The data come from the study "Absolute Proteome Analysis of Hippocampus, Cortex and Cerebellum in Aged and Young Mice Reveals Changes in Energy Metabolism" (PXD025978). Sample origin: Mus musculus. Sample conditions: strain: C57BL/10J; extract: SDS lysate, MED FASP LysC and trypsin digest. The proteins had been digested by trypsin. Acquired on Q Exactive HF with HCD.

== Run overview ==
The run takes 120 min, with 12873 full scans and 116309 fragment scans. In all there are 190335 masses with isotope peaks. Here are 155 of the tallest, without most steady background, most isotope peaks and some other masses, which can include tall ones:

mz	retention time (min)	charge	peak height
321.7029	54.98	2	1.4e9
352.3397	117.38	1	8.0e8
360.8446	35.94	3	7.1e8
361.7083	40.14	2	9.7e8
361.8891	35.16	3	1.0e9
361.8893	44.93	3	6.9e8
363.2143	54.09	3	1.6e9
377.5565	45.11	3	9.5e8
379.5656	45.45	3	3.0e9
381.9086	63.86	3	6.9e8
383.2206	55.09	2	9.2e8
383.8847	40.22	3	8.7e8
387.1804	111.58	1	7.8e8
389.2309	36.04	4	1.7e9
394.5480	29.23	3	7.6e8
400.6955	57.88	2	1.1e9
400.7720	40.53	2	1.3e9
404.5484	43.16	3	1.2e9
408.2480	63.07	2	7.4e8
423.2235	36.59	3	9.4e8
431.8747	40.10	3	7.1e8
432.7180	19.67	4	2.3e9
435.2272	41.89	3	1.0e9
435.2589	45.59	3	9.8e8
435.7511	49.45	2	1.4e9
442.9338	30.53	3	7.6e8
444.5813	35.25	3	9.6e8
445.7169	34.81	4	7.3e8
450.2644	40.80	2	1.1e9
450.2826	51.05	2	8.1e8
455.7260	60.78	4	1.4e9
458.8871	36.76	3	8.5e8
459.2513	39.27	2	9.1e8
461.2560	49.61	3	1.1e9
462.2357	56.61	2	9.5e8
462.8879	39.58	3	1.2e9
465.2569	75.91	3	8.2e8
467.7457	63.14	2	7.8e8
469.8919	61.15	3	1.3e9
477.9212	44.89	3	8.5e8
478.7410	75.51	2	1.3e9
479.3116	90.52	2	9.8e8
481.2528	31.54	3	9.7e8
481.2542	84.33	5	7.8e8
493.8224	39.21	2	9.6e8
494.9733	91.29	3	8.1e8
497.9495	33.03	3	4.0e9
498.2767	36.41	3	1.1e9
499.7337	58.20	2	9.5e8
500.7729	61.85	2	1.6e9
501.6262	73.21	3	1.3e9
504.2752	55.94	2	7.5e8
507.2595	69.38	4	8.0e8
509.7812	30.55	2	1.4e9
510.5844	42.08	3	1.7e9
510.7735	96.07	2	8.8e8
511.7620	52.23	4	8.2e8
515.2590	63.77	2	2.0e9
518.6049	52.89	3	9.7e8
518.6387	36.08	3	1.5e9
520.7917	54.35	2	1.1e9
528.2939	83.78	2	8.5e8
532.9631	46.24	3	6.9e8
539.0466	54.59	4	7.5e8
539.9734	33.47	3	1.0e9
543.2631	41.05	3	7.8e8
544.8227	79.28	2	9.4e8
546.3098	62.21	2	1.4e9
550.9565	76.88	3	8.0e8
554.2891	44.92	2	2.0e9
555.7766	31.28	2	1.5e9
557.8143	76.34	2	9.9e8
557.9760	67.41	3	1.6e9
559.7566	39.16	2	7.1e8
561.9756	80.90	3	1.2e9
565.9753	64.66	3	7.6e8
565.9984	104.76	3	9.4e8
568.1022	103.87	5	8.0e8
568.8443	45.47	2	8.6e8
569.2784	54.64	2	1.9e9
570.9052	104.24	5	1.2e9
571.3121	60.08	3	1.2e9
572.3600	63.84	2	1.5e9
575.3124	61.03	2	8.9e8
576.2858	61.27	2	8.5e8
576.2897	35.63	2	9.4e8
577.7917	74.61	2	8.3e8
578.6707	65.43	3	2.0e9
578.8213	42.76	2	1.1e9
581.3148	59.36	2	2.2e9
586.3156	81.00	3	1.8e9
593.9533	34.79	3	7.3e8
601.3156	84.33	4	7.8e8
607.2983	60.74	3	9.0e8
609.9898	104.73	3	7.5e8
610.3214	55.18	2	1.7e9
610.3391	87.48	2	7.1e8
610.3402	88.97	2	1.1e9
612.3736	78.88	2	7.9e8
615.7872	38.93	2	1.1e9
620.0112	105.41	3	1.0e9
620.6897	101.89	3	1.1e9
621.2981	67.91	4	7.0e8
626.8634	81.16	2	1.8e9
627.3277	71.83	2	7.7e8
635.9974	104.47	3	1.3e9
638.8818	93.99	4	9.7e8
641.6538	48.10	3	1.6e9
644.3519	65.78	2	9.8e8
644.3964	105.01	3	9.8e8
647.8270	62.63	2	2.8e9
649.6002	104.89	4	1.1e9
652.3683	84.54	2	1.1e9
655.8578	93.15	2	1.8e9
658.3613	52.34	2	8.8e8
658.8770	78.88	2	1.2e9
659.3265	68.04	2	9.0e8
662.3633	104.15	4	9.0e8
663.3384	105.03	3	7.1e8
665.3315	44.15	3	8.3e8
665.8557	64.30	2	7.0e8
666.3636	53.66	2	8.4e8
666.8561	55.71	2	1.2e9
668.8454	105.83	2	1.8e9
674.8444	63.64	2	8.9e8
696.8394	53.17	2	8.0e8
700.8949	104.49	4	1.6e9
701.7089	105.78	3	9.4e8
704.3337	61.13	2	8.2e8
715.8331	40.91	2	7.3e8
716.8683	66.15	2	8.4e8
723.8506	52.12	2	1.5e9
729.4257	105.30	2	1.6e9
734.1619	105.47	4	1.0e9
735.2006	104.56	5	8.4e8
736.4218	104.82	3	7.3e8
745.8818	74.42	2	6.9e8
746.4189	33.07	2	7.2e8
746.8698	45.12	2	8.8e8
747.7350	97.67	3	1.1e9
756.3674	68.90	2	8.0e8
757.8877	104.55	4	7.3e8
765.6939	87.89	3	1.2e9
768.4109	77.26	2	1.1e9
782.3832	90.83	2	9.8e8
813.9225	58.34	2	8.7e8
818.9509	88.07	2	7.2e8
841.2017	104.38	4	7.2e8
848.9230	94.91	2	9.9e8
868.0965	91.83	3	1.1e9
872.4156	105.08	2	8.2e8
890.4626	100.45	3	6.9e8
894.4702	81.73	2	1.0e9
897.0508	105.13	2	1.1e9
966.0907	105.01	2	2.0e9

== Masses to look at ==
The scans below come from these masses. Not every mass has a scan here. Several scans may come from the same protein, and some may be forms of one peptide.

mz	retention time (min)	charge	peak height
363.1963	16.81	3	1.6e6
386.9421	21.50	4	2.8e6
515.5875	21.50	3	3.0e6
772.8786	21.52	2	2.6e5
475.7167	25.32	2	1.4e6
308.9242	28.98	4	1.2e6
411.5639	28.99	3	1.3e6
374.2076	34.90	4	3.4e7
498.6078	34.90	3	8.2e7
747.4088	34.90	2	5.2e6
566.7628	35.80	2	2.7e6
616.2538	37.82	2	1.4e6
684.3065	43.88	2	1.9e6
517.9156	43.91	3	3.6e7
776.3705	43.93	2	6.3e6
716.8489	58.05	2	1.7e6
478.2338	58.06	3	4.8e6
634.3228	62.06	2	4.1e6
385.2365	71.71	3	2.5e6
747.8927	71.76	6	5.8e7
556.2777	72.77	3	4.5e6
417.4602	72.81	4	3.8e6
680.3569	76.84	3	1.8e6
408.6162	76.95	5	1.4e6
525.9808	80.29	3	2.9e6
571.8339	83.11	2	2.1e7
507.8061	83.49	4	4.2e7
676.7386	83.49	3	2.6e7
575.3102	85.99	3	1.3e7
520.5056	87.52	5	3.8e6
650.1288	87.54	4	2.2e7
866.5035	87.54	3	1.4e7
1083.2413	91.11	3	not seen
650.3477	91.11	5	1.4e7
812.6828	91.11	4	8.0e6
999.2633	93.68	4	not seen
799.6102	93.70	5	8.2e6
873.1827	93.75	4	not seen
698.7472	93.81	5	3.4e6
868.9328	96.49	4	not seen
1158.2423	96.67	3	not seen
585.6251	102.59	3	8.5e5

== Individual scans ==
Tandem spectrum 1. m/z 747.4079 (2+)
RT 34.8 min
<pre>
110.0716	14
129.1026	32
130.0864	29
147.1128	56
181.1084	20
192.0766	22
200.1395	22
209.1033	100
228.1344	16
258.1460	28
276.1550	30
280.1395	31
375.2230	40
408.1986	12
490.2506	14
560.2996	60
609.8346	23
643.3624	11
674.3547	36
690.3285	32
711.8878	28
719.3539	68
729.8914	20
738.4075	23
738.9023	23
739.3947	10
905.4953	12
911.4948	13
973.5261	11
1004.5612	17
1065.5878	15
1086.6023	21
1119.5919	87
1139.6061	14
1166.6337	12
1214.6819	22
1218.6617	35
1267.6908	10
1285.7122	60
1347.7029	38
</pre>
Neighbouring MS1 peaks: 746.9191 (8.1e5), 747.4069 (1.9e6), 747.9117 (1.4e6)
Fragment matches:
y(1) +K: 147.11
y(2) +E: 276.16
y(3) +V: 375.22
y(4) +D: 490.25
y(8): 973.53
y(10) +QL: 1214.68
y(11) +A: 1285.71
y(11)^2: 643.36
y(12)^2 +H: 711.89
b(2) +AH: 209.10
b(3) +A: 280.14
b(4) +Q: 408.20
b(8): 905.50
b(9) +V: 1004.56
b(10) +D: 1119.59
b(10)^2: 560.30
b(11) +V: 1218.66
b(11)^2: 609.83
b(12) +E: 1347.70
b(12)^2: 674.35
y(1)-H2O: 129.10
y(1)-NH3: 130.09
y(2)-H2O: 258.15
y(11)-H2O: 1267.69
a(2): 181.11
parent-H2O^2: 738.41
imm(H): 110.07
parent-H2O^2+i: 738.90
Best hit: AHAQLVREVDVEK - 99%
From: Guanine nucleotide-binding protein G(q) subunit alpha (Gnaq, P21279)

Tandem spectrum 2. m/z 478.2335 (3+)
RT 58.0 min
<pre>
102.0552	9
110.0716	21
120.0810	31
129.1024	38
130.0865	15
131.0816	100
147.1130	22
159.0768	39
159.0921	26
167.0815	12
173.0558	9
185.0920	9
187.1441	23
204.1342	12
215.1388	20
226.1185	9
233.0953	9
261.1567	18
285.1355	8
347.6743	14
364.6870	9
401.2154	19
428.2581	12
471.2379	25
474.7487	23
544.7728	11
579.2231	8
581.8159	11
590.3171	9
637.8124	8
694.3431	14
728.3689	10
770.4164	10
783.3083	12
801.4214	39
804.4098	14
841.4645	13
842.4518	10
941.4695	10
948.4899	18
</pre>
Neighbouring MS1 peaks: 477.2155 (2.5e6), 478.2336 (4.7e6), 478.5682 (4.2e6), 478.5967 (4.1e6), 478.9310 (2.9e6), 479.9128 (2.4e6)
Fragment matches:
y(1) +K: 147.11
y(2) +N: 261.16
y(2)^2: 131.08
y(5) +TVE: 590.32
y(7) +DV: 804.41
y(8) +H: 941.47
y(8)^2: 471.24
y(9)^2 +F: 544.77
y(10)^2 +W: 637.81
b(2) +SA: 159.08
y(1)-H2O: 129.10
y(1)-NH3: 130.09
int FH: 285.14
imm(E): 102.06
imm(H): 110.07
imm(F): 120.08
imm(W): 159.09
Best hit: SAWFHDVTVENK - 99%
From: Gamma-aminobutyric acid receptor subunit delta (Gabrd, P22933)

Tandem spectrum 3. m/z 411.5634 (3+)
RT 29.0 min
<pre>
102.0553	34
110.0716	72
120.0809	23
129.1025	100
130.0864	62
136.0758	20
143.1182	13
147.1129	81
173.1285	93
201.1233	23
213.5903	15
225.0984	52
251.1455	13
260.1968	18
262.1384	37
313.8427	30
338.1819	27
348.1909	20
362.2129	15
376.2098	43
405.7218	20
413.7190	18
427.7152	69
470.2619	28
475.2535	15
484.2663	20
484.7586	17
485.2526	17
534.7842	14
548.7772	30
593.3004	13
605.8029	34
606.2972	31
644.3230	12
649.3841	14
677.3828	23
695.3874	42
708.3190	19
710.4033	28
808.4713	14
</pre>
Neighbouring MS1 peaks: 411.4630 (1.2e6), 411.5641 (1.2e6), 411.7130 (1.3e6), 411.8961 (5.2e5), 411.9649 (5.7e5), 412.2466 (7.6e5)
Fragment matches:
y(1) +K: 147.11
y(3) +SN: 348.19
y(4) +H: 485.25
y(6) +PL: 695.39
y(7) +L: 808.47
b(2) +SL: 201.12
y(1)-H2O: 129.10
y(1)-NH3: 130.09
y(6)-H2O: 677.38
b(10)-H2O^2: 534.78
a(2): 173.13
int LSH: 338.18
imm(H): 110.07
Best hit: SLSHLPLHSNK - 99%
From: Transmembrane protein 106B (Tmem106b, Q80X71)

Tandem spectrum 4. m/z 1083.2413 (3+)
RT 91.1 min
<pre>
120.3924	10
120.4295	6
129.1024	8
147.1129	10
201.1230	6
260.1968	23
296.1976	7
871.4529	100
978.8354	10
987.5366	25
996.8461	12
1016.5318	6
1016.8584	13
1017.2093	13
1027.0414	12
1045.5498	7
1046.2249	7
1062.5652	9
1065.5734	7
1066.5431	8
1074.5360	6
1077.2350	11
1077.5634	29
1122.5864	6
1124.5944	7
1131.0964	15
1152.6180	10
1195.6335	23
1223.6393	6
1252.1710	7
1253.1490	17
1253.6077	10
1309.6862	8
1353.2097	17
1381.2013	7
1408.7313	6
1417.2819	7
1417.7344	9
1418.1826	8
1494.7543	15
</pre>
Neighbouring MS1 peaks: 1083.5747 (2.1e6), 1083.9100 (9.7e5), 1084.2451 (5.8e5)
Fragment matches:
y(1) +K: 147.11
y(2) +L: 260.20
y(9): 987.54
y(10) +H: 1124.59
y(19)^2: 1027.04
y(23)^2: 1252.17
y(24)^2 +D: 1309.69
y(25)^2 +S: 1353.21
y(27)^3 +TQ: 978.84
y(28)^3 +L: 1016.53
y(29)^3 +S: 1045.55
b(2) +LS: 201.12
b(11): 1195.63
b(20)^2: 1062.57
b(21)^2 +H: 1131.10
b(28)^2: 1494.75
y(1)-H2O: 129.10
b(3)-H2O: 296.20
b(21)-NH3^2: 1122.59
parent-H2O^3: 1077.24
parent-NH3^3: 1077.56
y(28)^3+i: 1016.86
Best hit: LSLTQSDISHIGSMRVEGIVHPTTAEIDLK - 90%
From: Core histone macro-H2A.2 (Macroh2a2, Q8CCK0)

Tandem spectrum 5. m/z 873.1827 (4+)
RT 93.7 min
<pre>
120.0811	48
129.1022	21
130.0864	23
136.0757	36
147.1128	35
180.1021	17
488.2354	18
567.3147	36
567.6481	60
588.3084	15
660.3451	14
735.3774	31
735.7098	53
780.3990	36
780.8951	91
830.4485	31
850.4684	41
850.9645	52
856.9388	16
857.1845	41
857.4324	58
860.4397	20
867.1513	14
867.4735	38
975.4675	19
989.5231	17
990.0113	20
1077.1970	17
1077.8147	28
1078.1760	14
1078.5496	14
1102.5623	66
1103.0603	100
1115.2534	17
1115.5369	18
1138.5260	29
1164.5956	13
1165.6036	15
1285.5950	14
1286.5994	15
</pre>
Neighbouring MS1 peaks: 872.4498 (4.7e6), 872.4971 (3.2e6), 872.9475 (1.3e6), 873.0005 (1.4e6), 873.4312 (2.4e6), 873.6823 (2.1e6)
Fragment matches:
y(1) +K: 147.11
y(15)^2: 850.47
y(15)^3: 567.31
y(17)^2 +YD: 989.52
y(19)^2 +PE: 1102.56
y(19)^3: 735.38
b(7): 860.44
b(8) +D: 975.47
b(8)^2: 488.24
b(9) +Y: 1138.53
b(10) +F: 1285.60
y(1)-H2O: 129.10
y(1)-NH3: 130.09
imm(F): 120.08
imm(Y): 136.08
y(15)^3+i: 567.65
y(19)^3+i: 735.71
y(15)^2+i: 850.96
y(19)^2+i: 1103.06
b(10)+i: 1286.60
Best hit: IM[Oxidation]YSHLVDYFPEYDGPQRDAQAAREFILK isolated at M+1 - 85%; alternatively anything else - 15%
From: Guanine nucleotide-binding protein G(q) subunit alpha (Gnaq, P21279)

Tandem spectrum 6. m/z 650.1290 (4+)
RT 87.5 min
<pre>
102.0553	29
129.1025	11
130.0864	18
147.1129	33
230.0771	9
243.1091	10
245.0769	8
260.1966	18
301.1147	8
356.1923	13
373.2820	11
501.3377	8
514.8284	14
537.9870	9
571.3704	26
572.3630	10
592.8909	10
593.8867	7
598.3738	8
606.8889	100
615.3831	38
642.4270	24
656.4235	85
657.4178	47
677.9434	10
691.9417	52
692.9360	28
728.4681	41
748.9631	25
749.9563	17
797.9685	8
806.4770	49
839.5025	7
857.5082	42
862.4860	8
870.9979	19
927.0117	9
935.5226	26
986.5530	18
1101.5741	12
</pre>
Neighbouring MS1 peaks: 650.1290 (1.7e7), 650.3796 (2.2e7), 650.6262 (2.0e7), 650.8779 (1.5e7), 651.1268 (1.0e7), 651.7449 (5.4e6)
Fragment matches:
y(1) +K: 147.11
y(2) +L: 260.20
y(3) +L: 373.28
y(4) +Q: 501.34
y(5) +N: 615.38
y(6) +L: 728.47
y(7) +E: 857.51
y(8) +E: 986.55
y(9) +D: 1101.57
b(9)^2: 514.83
b(10)^2 +L: 571.37
b(11)^2 +A: 606.89
b(12)^2 +V: 656.42
b(13)^2 +A: 691.94
b(14)^2 +N: 748.96
b(15)^2 +D: 806.48
b(15)^3: 537.99
b(16)^2 +E: 871.00
b(17)^2 +E: 935.52
y(1)-H2O: 129.10
y(1)-NH3: 130.09
y(7)-H2O: 839.50
b(11)-NH3^2: 598.37
b(15)-NH3^2: 797.97
b(16)-NH3^2: 862.49
b(17)-NH3^2: 927.01
int ND: 230.08
int NQ: 243.11
int DE: 245.08
int AND: 301.11
int LNQ: 356.19
imm(E): 102.06
Best hit: ARIAPRHILLAVANDEELNQLLK - 99%
From: Core histone macro-H2A.2 (Macroh2a2, Q8CCK0)

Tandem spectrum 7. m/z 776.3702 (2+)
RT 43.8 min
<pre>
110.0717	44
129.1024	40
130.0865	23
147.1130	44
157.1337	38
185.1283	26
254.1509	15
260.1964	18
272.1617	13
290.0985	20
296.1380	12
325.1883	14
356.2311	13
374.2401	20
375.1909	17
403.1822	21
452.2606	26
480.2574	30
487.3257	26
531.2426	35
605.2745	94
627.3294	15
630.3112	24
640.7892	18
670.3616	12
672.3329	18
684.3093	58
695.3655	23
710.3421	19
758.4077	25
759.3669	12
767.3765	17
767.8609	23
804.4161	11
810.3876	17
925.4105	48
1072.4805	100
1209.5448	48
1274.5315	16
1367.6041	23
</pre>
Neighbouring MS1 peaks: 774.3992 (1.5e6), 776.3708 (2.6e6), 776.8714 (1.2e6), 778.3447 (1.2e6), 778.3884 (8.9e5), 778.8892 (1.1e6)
Fragment matches:
y(1) +K: 147.11
y(2) +L: 260.20
y(7): 695.37
y(8) +D: 810.39
y(9) +D: 925.41
y(10) +F: 1072.48
y(11) +H: 1209.54
y(11)^2: 605.27
y(12)^2 +A: 640.79
y(13) +S: 1367.60
y(13)^2: 684.31
b(2) +AI: 185.13
b(3) +S: 272.16
b(5) +AH: 480.26
b(6) +F: 627.33
y(1)-H2O: 129.10
y(1)-NH3: 130.09
b(3)-H2O: 254.15
b(4)-H2O: 325.19
b(13)-H2O: 1274.53
a(2): 157.13
a(5): 452.26
parent-H2O^2: 767.38
parent-NH3^2: 767.86
int DSS: 290.10
int SAH: 296.14
int SSSL: 375.19
imm(H): 110.07
Best hit: AISAHFDDSSSSSLK - 99%
From: Core histone macro-H2A.2 (Macroh2a2, Q8CCK0)

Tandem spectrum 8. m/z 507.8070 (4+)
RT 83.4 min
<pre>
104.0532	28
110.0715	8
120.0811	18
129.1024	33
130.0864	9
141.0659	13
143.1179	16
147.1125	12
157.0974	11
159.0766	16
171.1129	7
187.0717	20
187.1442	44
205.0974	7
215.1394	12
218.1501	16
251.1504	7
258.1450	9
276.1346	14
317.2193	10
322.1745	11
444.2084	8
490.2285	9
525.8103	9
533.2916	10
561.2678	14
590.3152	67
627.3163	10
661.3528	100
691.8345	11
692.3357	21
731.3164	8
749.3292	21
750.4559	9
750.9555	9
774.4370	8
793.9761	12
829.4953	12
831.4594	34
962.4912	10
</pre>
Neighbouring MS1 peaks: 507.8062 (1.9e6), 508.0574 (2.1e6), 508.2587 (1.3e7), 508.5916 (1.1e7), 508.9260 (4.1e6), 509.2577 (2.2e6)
Fragment matches:
y(1) +K: 147.11
y(2) +A: 218.15
y(14)^2: 750.46
y(15)^2 +S: 793.98
y(16)^2 +A: 829.50
b(2) +GV: 157.10
b(3) +T: 258.15
y(1)-NH3: 130.09
a(2): 129.10
imm(H): 110.07
y(14)^2+i: 750.96
Best hit: GVTIASGGVLPRIHPELLAK - 90%
From: Core histone macro-H2A.2 (Macroh2a2, Q8CCK0)

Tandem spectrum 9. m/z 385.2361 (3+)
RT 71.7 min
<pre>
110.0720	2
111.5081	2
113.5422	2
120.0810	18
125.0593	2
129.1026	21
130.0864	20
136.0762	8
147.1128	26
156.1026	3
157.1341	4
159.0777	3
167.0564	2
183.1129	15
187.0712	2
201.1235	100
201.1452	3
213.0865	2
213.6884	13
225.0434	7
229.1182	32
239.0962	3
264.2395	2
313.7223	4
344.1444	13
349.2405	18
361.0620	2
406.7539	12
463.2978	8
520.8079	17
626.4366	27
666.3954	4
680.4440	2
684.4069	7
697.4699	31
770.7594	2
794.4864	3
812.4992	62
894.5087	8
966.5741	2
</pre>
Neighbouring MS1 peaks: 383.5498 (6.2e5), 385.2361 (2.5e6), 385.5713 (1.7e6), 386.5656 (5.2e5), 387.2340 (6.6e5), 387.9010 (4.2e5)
Fragment matches:
y(1) +K: 147.11
y(5): 626.44
y(5)^2: 313.72
y(6) +A: 697.47
y(6)^2: 349.24
y(7) +D: 812.50
y(7)^2: 406.75
y(8)^2 +I: 463.30
y(9)^2 +D: 520.81
b(2) +LD: 229.12
b(8): 894.51
y(1)-H2O: 129.10
y(1)-NH3: 130.09
y(6)-NH3: 680.44
y(7)-H2O: 794.49
a(2): 201.12
int DA-CO: 159.08
int DA: 187.07
int DID: 344.14
Best hit: LDIDAPRLLK - 99%
From: SEC14-like protein 1 (Sec14l1, A8Y5H7)

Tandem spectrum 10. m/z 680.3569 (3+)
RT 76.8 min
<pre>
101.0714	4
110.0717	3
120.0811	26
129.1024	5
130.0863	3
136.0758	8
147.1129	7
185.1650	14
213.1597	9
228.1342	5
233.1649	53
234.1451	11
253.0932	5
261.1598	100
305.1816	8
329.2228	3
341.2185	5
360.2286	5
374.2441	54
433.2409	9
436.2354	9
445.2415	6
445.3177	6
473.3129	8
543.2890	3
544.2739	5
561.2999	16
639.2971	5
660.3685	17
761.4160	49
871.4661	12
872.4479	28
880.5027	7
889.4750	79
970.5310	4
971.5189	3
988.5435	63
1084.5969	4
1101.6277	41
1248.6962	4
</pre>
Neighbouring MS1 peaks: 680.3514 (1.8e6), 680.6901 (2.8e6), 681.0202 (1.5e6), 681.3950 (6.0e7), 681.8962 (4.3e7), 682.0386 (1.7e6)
Fragment matches:
y(1) +K: 147.11
y(7): 880.50
b(2) +DH: 253.09
b(6): 639.30
y(1)-H2O: 129.10
y(1)-NH3: 130.09
imm(H): 110.07
imm(F): 120.08
imm(Y): 136.08
Best hit: DHPAFAPLYFPTELHRK - 90%
From: Heme oxygenase 2 (Hmox2, O70252)

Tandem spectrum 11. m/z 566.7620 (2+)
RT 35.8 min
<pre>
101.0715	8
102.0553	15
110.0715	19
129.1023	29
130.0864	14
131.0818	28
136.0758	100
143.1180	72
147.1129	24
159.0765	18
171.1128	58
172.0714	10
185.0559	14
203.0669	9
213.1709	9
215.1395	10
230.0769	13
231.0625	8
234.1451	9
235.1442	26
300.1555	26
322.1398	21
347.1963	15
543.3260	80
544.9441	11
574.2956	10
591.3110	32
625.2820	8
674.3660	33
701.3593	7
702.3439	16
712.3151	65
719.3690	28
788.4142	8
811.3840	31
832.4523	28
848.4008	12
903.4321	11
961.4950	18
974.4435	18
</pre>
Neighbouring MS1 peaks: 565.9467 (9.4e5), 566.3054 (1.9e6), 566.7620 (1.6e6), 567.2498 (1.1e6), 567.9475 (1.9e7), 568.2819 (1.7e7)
Fragment matches:
y(1) +K: 147.11
y(3) +AE: 347.20
y(5) +YD: 625.28
y(6) +S: 712.32
y(7) +V: 811.38
y(8) +Y: 974.44
b(2) +SA: 159.08
b(3) +Y: 322.14
y(1)-H2O: 129.10
y(1)-NH3: 130.09
a(2): 131.08
imm(E): 102.06
imm(Y): 136.08
Best hit: SAYVSYDAEK - 99%
From: Transmembrane protein 106B (Tmem106b, Q80X71)

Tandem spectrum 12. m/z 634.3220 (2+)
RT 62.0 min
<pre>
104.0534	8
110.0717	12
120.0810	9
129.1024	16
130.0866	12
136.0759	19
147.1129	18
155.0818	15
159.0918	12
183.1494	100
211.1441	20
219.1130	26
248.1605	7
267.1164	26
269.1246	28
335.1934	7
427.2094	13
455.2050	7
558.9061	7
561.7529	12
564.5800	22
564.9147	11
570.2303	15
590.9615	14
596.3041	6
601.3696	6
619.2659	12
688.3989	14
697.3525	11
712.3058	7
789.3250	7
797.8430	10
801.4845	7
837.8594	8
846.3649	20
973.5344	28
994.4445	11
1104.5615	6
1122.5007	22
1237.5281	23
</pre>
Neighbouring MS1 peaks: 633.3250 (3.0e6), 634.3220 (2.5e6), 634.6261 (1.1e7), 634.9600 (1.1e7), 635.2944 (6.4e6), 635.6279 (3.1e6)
Fragment matches:
y(1) +K: 147.11
y(6): 601.37
y(7) +S: 688.40
y(8) +L: 801.48
y(10) +GD: 973.53
y(11) +M: 1104.56
y(1)-H2O: 129.10
y(1)-NH3: 130.09
a(2): 267.12
imm(M): 104.05
imm(Y): 136.08
Best hit: YMGDLSGGQVLK - 99%
From: Heme oxygenase 2 (Hmox2, O70252)

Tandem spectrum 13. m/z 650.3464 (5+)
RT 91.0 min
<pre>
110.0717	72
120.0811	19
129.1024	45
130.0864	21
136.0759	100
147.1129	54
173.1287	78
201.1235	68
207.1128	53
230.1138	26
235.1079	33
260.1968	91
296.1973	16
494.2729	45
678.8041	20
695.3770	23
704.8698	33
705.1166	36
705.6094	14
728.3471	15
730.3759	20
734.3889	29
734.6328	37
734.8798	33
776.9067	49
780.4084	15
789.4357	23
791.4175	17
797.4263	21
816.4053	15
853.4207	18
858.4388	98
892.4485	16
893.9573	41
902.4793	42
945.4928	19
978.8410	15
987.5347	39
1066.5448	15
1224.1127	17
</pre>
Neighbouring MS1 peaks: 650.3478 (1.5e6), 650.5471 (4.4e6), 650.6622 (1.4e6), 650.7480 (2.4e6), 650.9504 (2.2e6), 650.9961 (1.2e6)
Same neutral mass as scan 4, at another charge and at about the same time. Recurring here: that scan's b(2), y(1), y(2), y(9) and y(27)^3.
Fragment matches:
y(1) +K: 147.11
y(2) +L: 260.20
y(7): 789.44
y(9) +PT: 987.53
y(9)^2: 494.27
y(22)^3: 797.43
y(25)^3 +SDI: 902.48
y(27)^3 +TQ: 978.84
b(2) +LS: 201.12
b(9): 945.49
y(1)-H2O: 129.10
y(1)-NH3: 130.09
b(3)-H2O: 296.20
b(7)-NH3: 728.35
a(2): 173.13
int TQ: 230.11
imm(H): 110.07
Best hit: LSLTQSDISHIGSMRVEGIVHPTTAEIDLK - 90%
From: Core histone macro-H2A.2 (Macroh2a2, Q8CCK0)

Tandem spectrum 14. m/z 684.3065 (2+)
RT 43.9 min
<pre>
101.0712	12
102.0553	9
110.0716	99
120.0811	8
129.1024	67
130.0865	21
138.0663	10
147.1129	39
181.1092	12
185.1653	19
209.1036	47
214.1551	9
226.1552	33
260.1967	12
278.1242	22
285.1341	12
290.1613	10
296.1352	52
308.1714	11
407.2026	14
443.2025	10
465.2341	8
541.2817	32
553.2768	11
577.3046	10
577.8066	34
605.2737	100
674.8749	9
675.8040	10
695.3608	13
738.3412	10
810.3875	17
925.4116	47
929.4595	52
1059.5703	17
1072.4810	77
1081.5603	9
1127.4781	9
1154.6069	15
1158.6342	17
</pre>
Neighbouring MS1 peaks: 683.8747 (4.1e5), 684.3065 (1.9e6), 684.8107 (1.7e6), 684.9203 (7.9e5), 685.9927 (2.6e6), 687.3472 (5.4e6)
Against scan 7, the neutral mass is about 184.13 Da lighter. The peaks in common include scan 7's y(1), y(2), y(7), y(8), y(9), y(10) and y(11)^2. Shifted by that mass: that scan's b(5) to 296.14 (b(3) here), b(6) to 443.20 (b(4) here).
Fragment matches:
y(1) +K: 147.11
y(2) +L: 260.20
y(7): 695.36
y(8) +D: 810.39
y(9) +D: 925.41
y(10) +F: 1072.48
y(11)^2 +H: 605.27
b(3) +SAH: 296.14
b(4) +F: 443.20
y(1)-H2O: 129.10
y(1)-NH3: 130.09
b(3)-H2O: 278.12
int AH-CO: 181.11
int AH: 209.10
int HF: 285.13
imm(H): 110.07
imm(F): 120.08
Best hit: SAHFDDSSSSSLK - 99%
From: Core histone macro-H2A.2 (Macroh2a2, Q8CCK0)

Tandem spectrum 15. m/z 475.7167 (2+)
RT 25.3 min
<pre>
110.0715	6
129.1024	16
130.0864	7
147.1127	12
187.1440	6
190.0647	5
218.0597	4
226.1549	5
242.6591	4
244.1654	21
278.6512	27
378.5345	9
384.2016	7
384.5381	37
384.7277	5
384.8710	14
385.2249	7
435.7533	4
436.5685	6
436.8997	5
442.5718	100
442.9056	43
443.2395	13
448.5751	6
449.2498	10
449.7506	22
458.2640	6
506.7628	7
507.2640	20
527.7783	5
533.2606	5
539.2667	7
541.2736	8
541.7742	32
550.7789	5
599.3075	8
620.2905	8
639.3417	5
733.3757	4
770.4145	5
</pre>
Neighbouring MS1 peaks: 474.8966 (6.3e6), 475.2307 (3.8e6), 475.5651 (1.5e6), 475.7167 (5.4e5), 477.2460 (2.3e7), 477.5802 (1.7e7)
Fragment matches:
y(1) +K: 147.11
y(5): 533.26
y(6) +S: 620.29
y(7) +L: 733.38
b(2) +NC: 218.06
y(1)-H2O: 129.10
y(1)-NH3: 130.09
a(2): 190.06
Best hit: NCLSAAEDK - 90%
From: Core histone macro-H2A.2 (Macroh2a2, Q8CCK0)

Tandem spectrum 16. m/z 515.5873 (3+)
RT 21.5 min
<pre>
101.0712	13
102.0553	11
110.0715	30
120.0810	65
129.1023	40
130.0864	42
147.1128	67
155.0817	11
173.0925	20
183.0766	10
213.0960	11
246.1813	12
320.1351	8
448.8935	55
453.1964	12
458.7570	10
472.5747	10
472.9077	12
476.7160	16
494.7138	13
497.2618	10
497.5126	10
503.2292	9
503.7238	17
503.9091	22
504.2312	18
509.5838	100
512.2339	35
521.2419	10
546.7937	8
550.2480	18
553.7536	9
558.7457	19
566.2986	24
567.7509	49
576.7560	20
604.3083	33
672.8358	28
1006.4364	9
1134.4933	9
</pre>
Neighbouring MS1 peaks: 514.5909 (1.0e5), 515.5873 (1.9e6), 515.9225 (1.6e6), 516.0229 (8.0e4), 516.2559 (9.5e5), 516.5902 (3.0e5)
Fragment matches:
y(1) +K: 147.11
y(2) +V: 246.18
y(9)^2: 546.79
y(10)^2 +D: 604.31
y(11)^2 +H: 672.84
y(11)^3: 448.89
y(12)^3 +A: 472.57
b(10)^2: 576.76
y(1)-H2O: 129.10
y(1)-NH3: 130.09
b(2)-H2O: 183.08
b(3)-H2O: 320.14
b(8)-H2O^2: 453.20
b(9)-H2O: 1006.44
b(9)-H2O^2: 503.72
b(10)-H2O: 1134.49
b(10)-H2O^2: 567.75
a(1): 102.06
a(2): 173.09
parent-H2O^3: 509.58
imm(Q): 101.07
imm(H): 110.07
imm(F): 120.08
y(12)^3+i: 472.91
Best hit: EAHDRAENTQFVK - 99%
From: Heme oxygenase 2 (Hmox2, O70252)

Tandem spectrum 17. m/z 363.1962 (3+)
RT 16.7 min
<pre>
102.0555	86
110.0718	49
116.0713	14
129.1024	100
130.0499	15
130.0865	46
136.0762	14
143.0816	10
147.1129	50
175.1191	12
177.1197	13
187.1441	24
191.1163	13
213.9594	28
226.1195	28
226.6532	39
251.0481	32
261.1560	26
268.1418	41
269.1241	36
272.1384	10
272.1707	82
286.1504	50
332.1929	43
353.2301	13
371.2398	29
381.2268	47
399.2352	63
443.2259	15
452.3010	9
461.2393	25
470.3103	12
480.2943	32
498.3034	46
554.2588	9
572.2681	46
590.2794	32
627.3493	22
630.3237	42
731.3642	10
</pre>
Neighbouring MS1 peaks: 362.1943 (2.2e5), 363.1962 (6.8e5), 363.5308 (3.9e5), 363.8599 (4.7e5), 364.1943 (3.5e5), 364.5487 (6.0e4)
Fragment matches:
y(1) +K: 147.11
y(2) +N: 261.16
y(3) +A: 332.19
y(4) +E: 461.24
y(5) +E: 590.28
b(2) +ER: 286.15
b(3) +I: 399.24
b(4) +V: 498.30
b(5) +E: 627.35
y(1)-H2O: 129.10
y(1)-NH3: 130.09
y(4)-H2O: 443.23
y(5)-H2O: 572.27
b(2)-H2O: 268.14
b(2)-NH3: 269.12
b(3)-H2O: 381.23
b(3)-H2O^2: 191.12
b(4)-H2O: 480.29
a(1): 102.06
a(3): 371.24
a(4): 470.31
Best hit: ERIVEEANK - 99%
From: Heme oxygenase 2 (Hmox2, O70252)

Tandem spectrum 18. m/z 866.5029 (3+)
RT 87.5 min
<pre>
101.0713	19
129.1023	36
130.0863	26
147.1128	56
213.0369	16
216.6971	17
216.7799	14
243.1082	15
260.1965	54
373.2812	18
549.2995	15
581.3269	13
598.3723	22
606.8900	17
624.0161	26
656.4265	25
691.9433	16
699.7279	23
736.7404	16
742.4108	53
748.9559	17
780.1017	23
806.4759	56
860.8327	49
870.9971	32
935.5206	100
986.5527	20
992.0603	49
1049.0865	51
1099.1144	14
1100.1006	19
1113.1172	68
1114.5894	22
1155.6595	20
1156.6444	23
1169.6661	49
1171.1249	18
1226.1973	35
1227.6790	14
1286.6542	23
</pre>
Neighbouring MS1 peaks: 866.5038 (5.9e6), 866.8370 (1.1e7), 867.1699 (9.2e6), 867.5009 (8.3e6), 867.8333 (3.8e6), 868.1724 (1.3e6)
The same neutral mass as scan 6, at another charge and at about the same time. Shared peaks include scan 6's b(14)^2, b(15)^2, b(16)^2, b(17)^2, y(1), y(2), y(3) and y(8).
Fragment matches:
y(1) +K: 147.11
y(2) +L: 260.20
y(3) +L: 373.28
y(8): 986.55
y(11) +AND: 1286.65
b(11)^2: 606.89
b(12)^2 +V: 656.43
b(13)^2 +A: 691.94
b(14)^2 +N: 748.96
b(15)^2 +D: 806.48
b(16)^2 +E: 871.00
b(17)^2 +E: 935.52
b(18)^2 +L: 992.06
b(19)^2 +N: 1049.09
b(20)^2 +Q: 1113.12
b(21)^2 +L: 1169.67
b(22)^2 +L: 1226.20
y(1)-H2O: 129.10
y(1)-NH3: 130.09
b(11)-NH3^2: 598.37
parent-NH3^3: 860.83
int NQ: 243.11
imm(Q): 101.07
Best hit: ARIAPRHILLAVANDEELNQLLK - 99%
From: Core histone macro-H2A.2 (Macroh2a2, Q8CCK0)

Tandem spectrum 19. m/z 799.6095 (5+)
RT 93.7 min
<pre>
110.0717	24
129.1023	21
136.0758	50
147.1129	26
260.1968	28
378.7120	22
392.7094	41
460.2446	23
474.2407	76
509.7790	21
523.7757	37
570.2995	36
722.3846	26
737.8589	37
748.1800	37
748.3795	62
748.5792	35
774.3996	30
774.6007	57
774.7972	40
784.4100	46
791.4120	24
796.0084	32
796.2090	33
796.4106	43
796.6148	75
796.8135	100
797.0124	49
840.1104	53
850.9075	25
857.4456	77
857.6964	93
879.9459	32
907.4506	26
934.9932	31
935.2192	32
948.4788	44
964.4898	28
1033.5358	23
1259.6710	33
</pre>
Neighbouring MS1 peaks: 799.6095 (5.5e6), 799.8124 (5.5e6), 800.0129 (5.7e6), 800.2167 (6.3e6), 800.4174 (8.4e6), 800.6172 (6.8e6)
Fragment matches:
y(1) +K: 147.11
y(2) +L: 260.20
y(16)^2: 879.95
y(17)^2 +H: 948.48
y(19)^2 +VA: 1033.54
y(23)^2: 1259.67
y(23)^3: 840.11
b(6): 784.41
b(6)^2: 392.71
b(7)^2 +Y: 474.24
b(8)^2 +V: 523.78
b(12)^2: 737.86
b(14)^2 +PE: 850.91
b(15)^2 +L: 907.45
y(1)-H2O: 129.10
imm(H): 110.07
imm(Y): 136.08
Best hit: YVDRIHYVGQNEPELLVAHAYTRYMGDLSGGQVLK isolated at M+2 - 90%
From: Heme oxygenase 2 (Hmox2, O70252)

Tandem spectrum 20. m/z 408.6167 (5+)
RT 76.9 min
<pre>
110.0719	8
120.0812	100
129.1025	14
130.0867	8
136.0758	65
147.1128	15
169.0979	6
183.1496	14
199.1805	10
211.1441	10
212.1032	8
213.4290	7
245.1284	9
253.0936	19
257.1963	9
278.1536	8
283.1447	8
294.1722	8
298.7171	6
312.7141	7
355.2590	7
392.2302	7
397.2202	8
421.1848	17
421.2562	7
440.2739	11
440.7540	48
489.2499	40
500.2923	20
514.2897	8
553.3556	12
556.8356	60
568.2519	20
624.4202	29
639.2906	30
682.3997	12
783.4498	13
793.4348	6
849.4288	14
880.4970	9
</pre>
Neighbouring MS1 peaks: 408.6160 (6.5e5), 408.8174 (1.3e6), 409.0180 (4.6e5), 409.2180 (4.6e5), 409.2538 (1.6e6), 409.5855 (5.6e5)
Same neutral mass as scan 10, at another charge and at about the same time. Recurring here: scan 10's b(2), b(6), y(1) and y(7).
Fragment matches:
y(1) +K: 147.11
y(3) +HR: 440.27
y(4) +L: 553.36
y(5) +E: 682.40
y(6) +T: 783.45
y(6)^2: 392.23
y(7) +P: 880.50
y(7)^2: 440.75
y(7)^3: 294.17
y(8)^2 +F: 514.29
b(2) +DH: 253.09
b(4) +PA: 421.18
b(5) +F: 568.25
b(6) +A: 639.29
b(8) +PL: 849.43
y(1)-H2O: 129.10
y(1)-NH3: 130.09
int PA: 169.10
int PL-CO: 183.15
int PL: 211.14
int FP: 245.13
imm(H): 110.07
imm(F): 120.08
imm(Y): 136.08
Best hit: DHPAFAPLYFPTELHRK - 99%
From: Heme oxygenase 2 (Hmox2, O70252)

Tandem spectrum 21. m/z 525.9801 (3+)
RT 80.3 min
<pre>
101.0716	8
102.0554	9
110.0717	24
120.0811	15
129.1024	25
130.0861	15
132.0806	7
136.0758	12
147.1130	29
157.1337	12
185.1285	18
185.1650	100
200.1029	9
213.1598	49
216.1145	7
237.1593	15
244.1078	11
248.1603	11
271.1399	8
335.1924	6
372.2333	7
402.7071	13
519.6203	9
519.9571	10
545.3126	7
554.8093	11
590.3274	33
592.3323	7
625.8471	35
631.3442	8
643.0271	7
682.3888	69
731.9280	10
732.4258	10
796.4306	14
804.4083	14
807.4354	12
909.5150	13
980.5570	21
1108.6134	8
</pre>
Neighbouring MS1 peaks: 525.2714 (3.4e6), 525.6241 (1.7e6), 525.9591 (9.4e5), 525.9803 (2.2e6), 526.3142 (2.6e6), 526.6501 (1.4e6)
Fragment matches:
y(1) +K: 147.11
y(2) +T: 248.16
y(3) +S: 335.19
y(7): 796.43
y(8) +I: 909.52
y(9) +A: 980.56
y(10) +Q: 1108.61
y(10)^2: 554.81
y(11)^2 +A: 590.33
y(12)^2 +A: 625.85
y(13)^2 +L: 682.39
y(14)^2 +V: 731.93
b(2) +IV: 213.16
y(1)-H2O: 129.10
y(1)-NH3: 130.09
a(2): 185.17
int LA-CO: 157.13
int LA: 185.13
int AQ: 200.10
int AAQ: 271.14
imm(Q): 101.07
imm(F): 120.08
y(14)^2+i: 732.43
Best hit: IVLAAQAISRFASTK - 99%
From: Translation initiation factor eIF2B subunit delta (Eif2b4, Q61749)

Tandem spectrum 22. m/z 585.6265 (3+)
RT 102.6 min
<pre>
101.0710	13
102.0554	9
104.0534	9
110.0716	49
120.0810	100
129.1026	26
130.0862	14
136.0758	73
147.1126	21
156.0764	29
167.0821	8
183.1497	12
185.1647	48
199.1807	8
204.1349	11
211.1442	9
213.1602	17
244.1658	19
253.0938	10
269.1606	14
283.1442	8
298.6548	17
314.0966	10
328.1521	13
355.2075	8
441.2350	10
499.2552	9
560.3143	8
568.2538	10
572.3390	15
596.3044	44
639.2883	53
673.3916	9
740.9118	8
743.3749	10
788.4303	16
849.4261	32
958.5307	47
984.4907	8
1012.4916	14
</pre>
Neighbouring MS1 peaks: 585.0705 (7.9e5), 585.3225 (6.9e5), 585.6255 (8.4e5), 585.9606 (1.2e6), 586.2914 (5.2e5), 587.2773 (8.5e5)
Relative to scan 20, the neutral mass is about 284.19 Da lighter. Recurring here: scan 20's b(2), b(5), b(6) and b(8). Shifted by that mass, divided by the ion's charge: scan 20's y(4) to 269.16 (y(2) here), y(6) to 499.26 (y(4) here), y(7) to 596.30 (y(5) here), y(7)^2 to 298.65 (y(5)^2 here).
Fragment matches:
y(1) +H: 156.08
y(2) +L: 269.16
y(4) +TE: 499.26
y(5) +P: 596.30
y(5)^2: 298.65
y(6) +F: 743.37
b(2) +DH: 253.09
b(5) +PAF: 568.25
b(6) +A: 639.29
b(8) +PL: 849.43
b(9) +Y: 1012.49
a(9): 984.49
int PL-CO: 183.15
int PL: 211.14
int PTE: 328.15
int PTEL: 441.24
imm(E): 102.06
imm(H): 110.07
imm(F): 120.08
imm(Y): 136.08
Best hit: DHPAFAPLYFPTELH - 99%
From: Heme oxygenase 2 (Hmox2, O70252)

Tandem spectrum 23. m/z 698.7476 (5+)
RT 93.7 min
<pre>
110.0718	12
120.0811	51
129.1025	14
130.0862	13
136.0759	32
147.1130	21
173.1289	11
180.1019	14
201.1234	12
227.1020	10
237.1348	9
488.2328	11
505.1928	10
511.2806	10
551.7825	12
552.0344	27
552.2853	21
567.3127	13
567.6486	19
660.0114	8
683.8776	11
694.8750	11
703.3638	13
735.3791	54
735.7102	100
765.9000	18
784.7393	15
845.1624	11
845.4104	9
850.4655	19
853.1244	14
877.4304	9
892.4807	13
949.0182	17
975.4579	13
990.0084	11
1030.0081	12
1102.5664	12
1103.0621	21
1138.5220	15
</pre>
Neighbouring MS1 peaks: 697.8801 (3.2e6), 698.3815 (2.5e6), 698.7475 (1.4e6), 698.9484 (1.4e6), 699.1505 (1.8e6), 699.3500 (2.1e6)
Fragment matches:
y(1) +K: 147.11
y(15)^2: 850.47
y(15)^3: 567.31
y(17)^3 +YD: 660.01
y(19)^2 +PE: 1102.57
y(19)^3: 735.38
b(8): 975.46
b(8)^2: 488.23
b(9) +Y: 1138.52
y(1)-H2O: 129.10
y(1)-NH3: 130.09
int PEYD: 505.19
imm(H): 110.07
imm(F): 120.08
imm(Y): 136.08
y(15)^3+i: 567.65
y(19)^3+i: 735.71
y(19)^2+i: 1103.06
Best hit: IM[Oxidation]YSHLVDYFPEYDGPQRDAQAAREFILK isolated at M+1 - 45%; alternatively IMYSH[Oxidation]LVDYFPEYDGPQRDAQAAREFILK isolated at M+1 - 15%; alternatively anything else - 40%
The doubt is over which residue is modified.
From: Guanine nucleotide-binding protein G(q) subunit alpha (Gnaq, P21279), if the peptide is right

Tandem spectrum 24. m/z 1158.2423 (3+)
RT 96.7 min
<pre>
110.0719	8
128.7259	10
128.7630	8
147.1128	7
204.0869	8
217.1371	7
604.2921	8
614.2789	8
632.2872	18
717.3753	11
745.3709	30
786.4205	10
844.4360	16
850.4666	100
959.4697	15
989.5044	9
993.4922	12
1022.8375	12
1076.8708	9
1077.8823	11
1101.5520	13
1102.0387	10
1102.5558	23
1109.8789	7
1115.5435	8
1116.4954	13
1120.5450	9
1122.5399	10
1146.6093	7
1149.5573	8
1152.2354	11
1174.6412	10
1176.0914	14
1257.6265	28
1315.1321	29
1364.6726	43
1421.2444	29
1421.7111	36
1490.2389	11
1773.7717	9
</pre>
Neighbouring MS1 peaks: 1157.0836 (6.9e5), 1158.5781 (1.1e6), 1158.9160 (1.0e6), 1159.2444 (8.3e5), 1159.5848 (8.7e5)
Fragment matches:
y(1) +K: 147.11
y(15)^2: 850.47
y(17)^2 +YD: 989.50
y(19)^2 +PE: 1102.56
y(20)^2 +F: 1176.09
y(21)^2 +Y: 1257.63
y(22)^2 +D: 1315.13
y(23)^2 +V: 1364.67
y(27)^3: 1076.87
y(28)^3 +M: 1120.55
b(5): 632.29
b(6) +L: 745.37
b(7) +V: 844.44
b(8) +D: 959.47
b(9) +Y: 1122.54
b(14): 1773.77
b(5)-H2O: 614.28
a(2): 217.14
a(5): 604.29
a(6): 717.38
parent-H2O^3: 1152.24
imm(H): 110.07
Best hit: IMYSHLVDYFPEYDGPQRDAQAAREFILK - 90%
From: Guanine nucleotide-binding protein G(q) subunit alpha (Gnaq, P21279)

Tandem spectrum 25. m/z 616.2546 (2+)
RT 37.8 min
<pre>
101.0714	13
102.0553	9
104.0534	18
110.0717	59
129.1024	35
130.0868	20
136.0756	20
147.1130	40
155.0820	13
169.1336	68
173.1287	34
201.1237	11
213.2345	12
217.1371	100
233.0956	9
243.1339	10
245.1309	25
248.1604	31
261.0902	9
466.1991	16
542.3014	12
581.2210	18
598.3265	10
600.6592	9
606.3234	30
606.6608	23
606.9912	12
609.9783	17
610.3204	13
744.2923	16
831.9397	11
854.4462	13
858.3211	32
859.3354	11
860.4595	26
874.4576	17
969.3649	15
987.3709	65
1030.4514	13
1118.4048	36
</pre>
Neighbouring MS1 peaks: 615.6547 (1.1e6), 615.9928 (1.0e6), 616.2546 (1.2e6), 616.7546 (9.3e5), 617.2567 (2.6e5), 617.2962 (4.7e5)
Fragment matches:
y(1) +K: 147.11
y(2) +T: 248.16
y(4) +CD: 466.20
y(5) +D: 581.22
y(6) +Y: 744.29
y(7) +N: 858.32
y(8) +E: 987.37
y(9) +M: 1118.40
b(2) +IM: 245.13
y(1)-H2O: 129.10
y(1)-NH3: 130.09
y(8)-H2O: 969.36
a(2): 217.14
int ME-CO: 233.10
int ME: 261.09
imm(E): 102.06
imm(M): 104.05
imm(Y): 136.08
Best hit: IMENYDCDTK - 99%
From: ATP-binding cassette sub-family F member 3 (Abcf3, Q8K268)

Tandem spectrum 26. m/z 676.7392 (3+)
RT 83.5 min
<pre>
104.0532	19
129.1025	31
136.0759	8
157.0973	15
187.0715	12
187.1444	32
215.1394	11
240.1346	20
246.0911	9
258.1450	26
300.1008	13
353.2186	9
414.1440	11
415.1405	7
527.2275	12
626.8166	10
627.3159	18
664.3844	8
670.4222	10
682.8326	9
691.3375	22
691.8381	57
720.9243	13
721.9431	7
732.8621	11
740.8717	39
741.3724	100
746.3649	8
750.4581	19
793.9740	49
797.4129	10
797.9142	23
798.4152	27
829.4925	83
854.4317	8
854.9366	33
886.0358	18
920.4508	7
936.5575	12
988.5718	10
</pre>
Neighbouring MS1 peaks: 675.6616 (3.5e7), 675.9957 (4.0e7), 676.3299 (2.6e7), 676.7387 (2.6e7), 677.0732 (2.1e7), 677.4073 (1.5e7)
Same neutral mass as scan 8, at another charge and at about the same time. Shared peaks include scan 8's b(2), b(3), y(14)^2, y(15)^2 and y(16)^2.
Fragment matches:
y(13)^2: 721.94
y(14)^2 +G: 750.46
y(15)^2 +S: 793.97
y(16)^2 +A: 829.49
y(17)^2 +I: 886.04
y(18)^2 +T: 936.56
b(2) +GV: 157.10
b(3) +T: 258.15
b(3)-H2O: 240.13
b(4)-H2O: 353.22
a(2): 129.10
Best hit: GVTIASGGVLPRIHPELLAK - 90%
From: Core histone macro-H2A.2 (Macroh2a2, Q8CCK0)

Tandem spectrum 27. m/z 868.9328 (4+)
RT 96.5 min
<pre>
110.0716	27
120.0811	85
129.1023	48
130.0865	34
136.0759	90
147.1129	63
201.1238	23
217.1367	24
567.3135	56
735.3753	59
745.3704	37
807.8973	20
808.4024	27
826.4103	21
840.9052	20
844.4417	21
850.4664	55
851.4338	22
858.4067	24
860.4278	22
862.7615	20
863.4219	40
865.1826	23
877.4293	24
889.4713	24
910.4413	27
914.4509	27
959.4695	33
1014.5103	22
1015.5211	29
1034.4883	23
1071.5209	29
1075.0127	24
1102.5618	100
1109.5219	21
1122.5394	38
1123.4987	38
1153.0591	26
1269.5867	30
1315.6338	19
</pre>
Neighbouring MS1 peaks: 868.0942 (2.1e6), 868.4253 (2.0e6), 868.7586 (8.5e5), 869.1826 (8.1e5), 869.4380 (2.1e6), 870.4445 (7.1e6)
Same neutral mass as scan 24, at another charge and at about the same time. The peaks in common include scan 24's b(6), b(7), b(8), b(9), y(1), y(15)^2 and y(19)^2.
Fragment matches:
y(1) +K: 147.11
y(15)^2: 850.47
y(15)^3: 567.31
y(19)^2: 1102.56
y(19)^3: 735.38
y(27)^4: 807.90
b(6): 745.37
b(7) +V: 844.44
b(8) +D: 959.47
b(9) +Y: 1122.54
b(10) +F: 1269.59
b(28)^3: 1109.52
y(1)-H2O: 129.10
y(1)-NH3: 130.09
a(2): 217.14
imm(H): 110.07
imm(F): 120.08
imm(Y): 136.08
Best hit: IMYSHLVDYFPEYDGPQRDAQAAREFILK - 90%
From: Guanine nucleotide-binding protein G(q) subunit alpha (Gnaq, P21279)

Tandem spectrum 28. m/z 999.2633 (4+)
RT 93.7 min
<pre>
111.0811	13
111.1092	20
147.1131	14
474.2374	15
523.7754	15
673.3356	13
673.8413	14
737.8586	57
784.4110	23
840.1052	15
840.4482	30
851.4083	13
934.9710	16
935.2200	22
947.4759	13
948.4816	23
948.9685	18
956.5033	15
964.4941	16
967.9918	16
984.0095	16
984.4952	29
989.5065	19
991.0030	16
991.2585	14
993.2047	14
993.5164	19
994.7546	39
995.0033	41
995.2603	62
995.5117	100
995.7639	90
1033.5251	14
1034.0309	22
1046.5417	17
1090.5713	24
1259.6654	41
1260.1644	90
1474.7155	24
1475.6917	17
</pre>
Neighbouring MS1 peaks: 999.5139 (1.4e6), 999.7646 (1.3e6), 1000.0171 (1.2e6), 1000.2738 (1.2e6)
Fragment matches:
y(1) +K: 147.11
y(17)^2: 948.48
y(18)^2 +A: 984.01
y(19)^2 +V: 1033.53
y(23)^2: 1259.67
y(23)^3: 840.11
b(6): 784.41
b(7) +Y: 947.48
b(7)^2: 474.24
b(8) +V: 1046.54
b(8)^2: 523.78
b(11)^2 +GQN: 673.34
b(12) +E: 1474.72
b(12)^2: 737.86
y(10)-NH3: 956.50
b(11)^2+i: 673.84
y(19)^2+i: 1034.03
y(23)^2+i: 1260.16
Best hit: YVDRIHYVGQNEPELLVAHAYTRYMGDLSGGQVLK isolated at M+2 - 85%; alternatively anything else - 15%
From: Heme oxygenase 2 (Hmox2, O70252)

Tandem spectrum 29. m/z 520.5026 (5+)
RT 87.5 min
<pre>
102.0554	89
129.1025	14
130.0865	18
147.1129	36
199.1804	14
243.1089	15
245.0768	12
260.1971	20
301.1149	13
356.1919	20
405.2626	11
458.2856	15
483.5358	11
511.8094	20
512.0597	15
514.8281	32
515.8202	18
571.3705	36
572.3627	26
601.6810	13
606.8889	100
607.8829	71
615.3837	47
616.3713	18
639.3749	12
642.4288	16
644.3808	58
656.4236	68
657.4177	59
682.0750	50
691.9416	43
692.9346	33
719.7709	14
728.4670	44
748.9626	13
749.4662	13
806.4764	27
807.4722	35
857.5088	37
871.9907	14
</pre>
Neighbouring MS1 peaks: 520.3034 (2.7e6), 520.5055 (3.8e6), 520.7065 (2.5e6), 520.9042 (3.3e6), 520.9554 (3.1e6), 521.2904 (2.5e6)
Fragment matches:
y(1) +K: 147.11
y(2) +L: 260.20
y(5) +NQL: 615.38
y(6) +L: 728.47
y(7) +E: 857.51
b(8)^2: 458.29
b(9)^2 +L: 514.83
b(10)^2 +L: 571.37
b(11)^2 +A: 606.89
b(12)^2 +V: 656.42
b(13)^2 +A: 691.94
b(14)^2 +N: 748.96
b(15)^2 +D: 806.48
y(1)-H2O: 129.10
y(1)-NH3: 130.09
int NQ: 243.11
int DE: 245.08
int AND: 301.11
int LNQ: 356.19
imm(E): 102.06
b(14)^2+i: 749.47
Best hit: ARIAPRHILLAVANDEELNQLLK isolated at M+1 - 80%; alternatively anything else - 20%
From: Core histone macro-H2A.2 (Macroh2a2, Q8CCK0), if the peptide is right

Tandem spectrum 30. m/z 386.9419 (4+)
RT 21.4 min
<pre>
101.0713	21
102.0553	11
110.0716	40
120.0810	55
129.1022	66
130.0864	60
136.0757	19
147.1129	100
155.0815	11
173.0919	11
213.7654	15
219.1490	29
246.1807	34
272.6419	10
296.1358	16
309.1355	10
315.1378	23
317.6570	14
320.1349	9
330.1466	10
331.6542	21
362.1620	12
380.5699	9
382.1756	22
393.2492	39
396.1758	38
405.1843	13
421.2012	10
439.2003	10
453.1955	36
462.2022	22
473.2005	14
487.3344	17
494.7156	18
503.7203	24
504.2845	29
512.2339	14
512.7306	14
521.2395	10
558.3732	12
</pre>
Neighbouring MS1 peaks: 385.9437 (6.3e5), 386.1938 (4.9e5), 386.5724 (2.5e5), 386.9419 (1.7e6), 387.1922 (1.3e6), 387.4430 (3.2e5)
Fragment matches:
y(1) +K: 147.11
y(2) +V: 246.18
y(3) +F: 393.25
b(7)^2: 405.18
b(8)^2 +N: 462.20
b(9)^2 +T: 512.73
y(1)-H2O: 129.10
y(1)-NH3: 130.09
y(4)-NH3: 504.28
b(3)-H2O: 320.13
b(5)-H2O^2: 296.14
b(6)-H2O^2: 331.65
b(7)-H2O^2: 396.18
b(8)-H2O^2: 453.20
b(9)-H2O^2: 503.72
a(1): 102.06
a(2): 173.09
int ENTQ: 473.20
imm(Q): 101.07
imm(H): 110.07
imm(F): 120.08
Best hit: EAHDRAENTQFVK - 99%
From: Heme oxygenase 2 (Hmox2, O70252)

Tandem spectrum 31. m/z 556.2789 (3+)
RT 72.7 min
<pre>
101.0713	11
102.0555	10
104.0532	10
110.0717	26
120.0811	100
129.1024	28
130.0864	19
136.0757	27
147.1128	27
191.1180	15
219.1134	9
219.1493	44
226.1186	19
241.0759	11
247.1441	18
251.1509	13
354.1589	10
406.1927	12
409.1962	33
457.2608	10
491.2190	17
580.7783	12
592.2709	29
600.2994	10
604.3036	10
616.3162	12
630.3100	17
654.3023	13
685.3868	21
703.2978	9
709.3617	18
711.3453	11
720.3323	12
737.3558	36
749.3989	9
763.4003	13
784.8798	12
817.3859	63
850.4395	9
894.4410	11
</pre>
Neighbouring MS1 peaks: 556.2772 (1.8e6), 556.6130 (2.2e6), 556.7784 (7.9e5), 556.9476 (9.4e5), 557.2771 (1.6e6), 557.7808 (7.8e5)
Fragment matches:
y(1) +K: 147.11
y(4) +GSD: 406.19
y(5) +W: 592.27
y(6) +Q: 720.33
y(7) +P: 817.39
y(7)^2: 409.20
y(11)^2: 654.30
b(2) +FV: 247.14
b(5) +IHC: 600.30
b(6) +H: 737.36
b(7) +I: 850.44
y(1)-H2O: 129.10
y(1)-NH3: 130.09
a(2): 219.15
a(6): 709.36
int PQ: 226.12
int HC: 241.08
int IH: 251.15
int IHC: 354.16
int IHCH: 491.22
imm(Q): 101.07
imm(H): 110.07
imm(F): 120.08
Best hit: FVIHCHIPQWGSDK - 99%
From: Core histone macro-H2A.2 (Macroh2a2, Q8CCK0)

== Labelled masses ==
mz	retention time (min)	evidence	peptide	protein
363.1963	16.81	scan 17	ERIVEEANK	Hmox2
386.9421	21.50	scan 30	EAHDRAENTQFVK	Hmox2
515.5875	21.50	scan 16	EAHDRAENTQFVK	Hmox2
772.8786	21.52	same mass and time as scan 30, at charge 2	EAHDRAENTQFVK	Hmox2
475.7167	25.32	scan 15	NCLSAAEDK	Macroh2a2
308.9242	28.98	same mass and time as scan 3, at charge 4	SLSHLPLHSNK	Tmem106b
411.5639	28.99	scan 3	SLSHLPLHSNK	Tmem106b
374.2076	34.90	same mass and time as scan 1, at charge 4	AHAQLVREVDVEK	Gnaq
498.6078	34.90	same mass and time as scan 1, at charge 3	AHAQLVREVDVEK	Gnaq
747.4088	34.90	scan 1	AHAQLVREVDVEK	Gnaq
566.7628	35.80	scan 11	SAYVSYDAEK	Tmem106b
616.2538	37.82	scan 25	IMENYDCDTK	Abcf3
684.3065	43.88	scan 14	SAHFDDSSSSSLK	Macroh2a2
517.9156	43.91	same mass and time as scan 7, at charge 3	AISAHFDDSSSSSLK	Macroh2a2
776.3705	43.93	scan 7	AISAHFDDSSSSSLK	Macroh2a2
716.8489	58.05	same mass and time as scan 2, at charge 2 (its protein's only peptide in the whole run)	SAWFHDVTVENK	Gabrd (rests on one peptide)
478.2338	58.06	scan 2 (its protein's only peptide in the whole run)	SAWFHDVTVENK	Gabrd (rests on one peptide)
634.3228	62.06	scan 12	YMGDLSGGQVLK	Hmox2
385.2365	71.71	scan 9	LDIDAPRLLK	Sec14l1
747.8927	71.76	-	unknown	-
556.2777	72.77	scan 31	FVIHCHIPQWGSDK	Macroh2a2
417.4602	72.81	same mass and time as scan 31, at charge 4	FVIHCHIPQWGSDK	Macroh2a2
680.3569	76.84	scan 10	DHPAFAPLYFPTELHRK	Hmox2
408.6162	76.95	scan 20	DHPAFAPLYFPTELHRK	Hmox2
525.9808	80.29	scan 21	IVLAAQAISRFASTK	Eif2b4
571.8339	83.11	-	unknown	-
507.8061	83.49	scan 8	GVTIASGGVLPRIHPELLAK	Macroh2a2
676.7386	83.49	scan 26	GVTIASGGVLPRIHPELLAK	Macroh2a2
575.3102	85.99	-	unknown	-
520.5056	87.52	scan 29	ARIAPRHILLAVANDEELNQLLK isolated at M+1 (uncertain)	Macroh2a2, if the peptide is right
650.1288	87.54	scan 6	ARIAPRHILLAVANDEELNQLLK	Macroh2a2
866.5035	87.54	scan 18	ARIAPRHILLAVANDEELNQLLK	Macroh2a2
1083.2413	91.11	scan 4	LSLTQSDISHIGSMRVEGIVHPTTAEIDLK	Macroh2a2
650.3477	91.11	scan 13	LSLTQSDISHIGSMRVEGIVHPTTAEIDLK	Macroh2a2
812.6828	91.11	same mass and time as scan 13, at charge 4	LSLTQSDISHIGSMRVEGIVHPTTAEIDLK	Macroh2a2
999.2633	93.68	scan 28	YVDRIHYVGQNEPELLVAHAYTRYMGDLSGGQVLK isolated at M+2	Hmox2
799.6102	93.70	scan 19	YVDRIHYVGQNEPELLVAHAYTRYMGDLSGGQVLK isolated at M+2	Hmox2
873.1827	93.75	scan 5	IM[Oxidation]YSHLVDYFPEYDGPQRDAQAAREFILK isolated at M+1	Gnaq
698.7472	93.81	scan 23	IM[Oxidation]YSHLVDYFPEYDGPQRDAQAAREFILK isolated at M+1 (only a guess)	Gnaq, if the peptide is right
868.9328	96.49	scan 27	IMYSHLVDYFPEYDGPQRDAQAAREFILK	Gnaq
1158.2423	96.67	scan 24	IMYSHLVDYFPEYDGPQRDAQAAREFILK	Gnaq
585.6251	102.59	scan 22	DHPAFAPLYFPTELH	Hmox2

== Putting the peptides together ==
- Scans 1, 5, 24 and 27: 2 peptides of Guanine nucleotide-binding protein G(q) subunit alpha (Gnaq, P21279). These scans cover residues 108-120 and 283-311 of its 359 residues. Scan 23 may belong here too.
- Scans 3 and 11: 2 peptides of Transmembrane protein 106B (Tmem106b, Q80X71). These scans cover residues 4-14 and 131-140 of its 275 residues.
- Scans 4, 6, 7, 8, 13, 14, 15, 18, 26 and 31: 7 peptides of Core histone macro-H2A.2 (Macroh2a2, Q8CCK0). These scans cover residues 74-116, 197-226, 272-285, 296-304 and 333-347 of its 372 residues. Scan 29 may belong here too.
- Scans 10, 12, 16, 17, 19, 20, 22, 28 and 30: 6 peptides of Heme oxygenase 2 (Hmox2, O70252). These scans cover residues 42-54, 89-105, 133-167 and 216-224 of its 315 residues.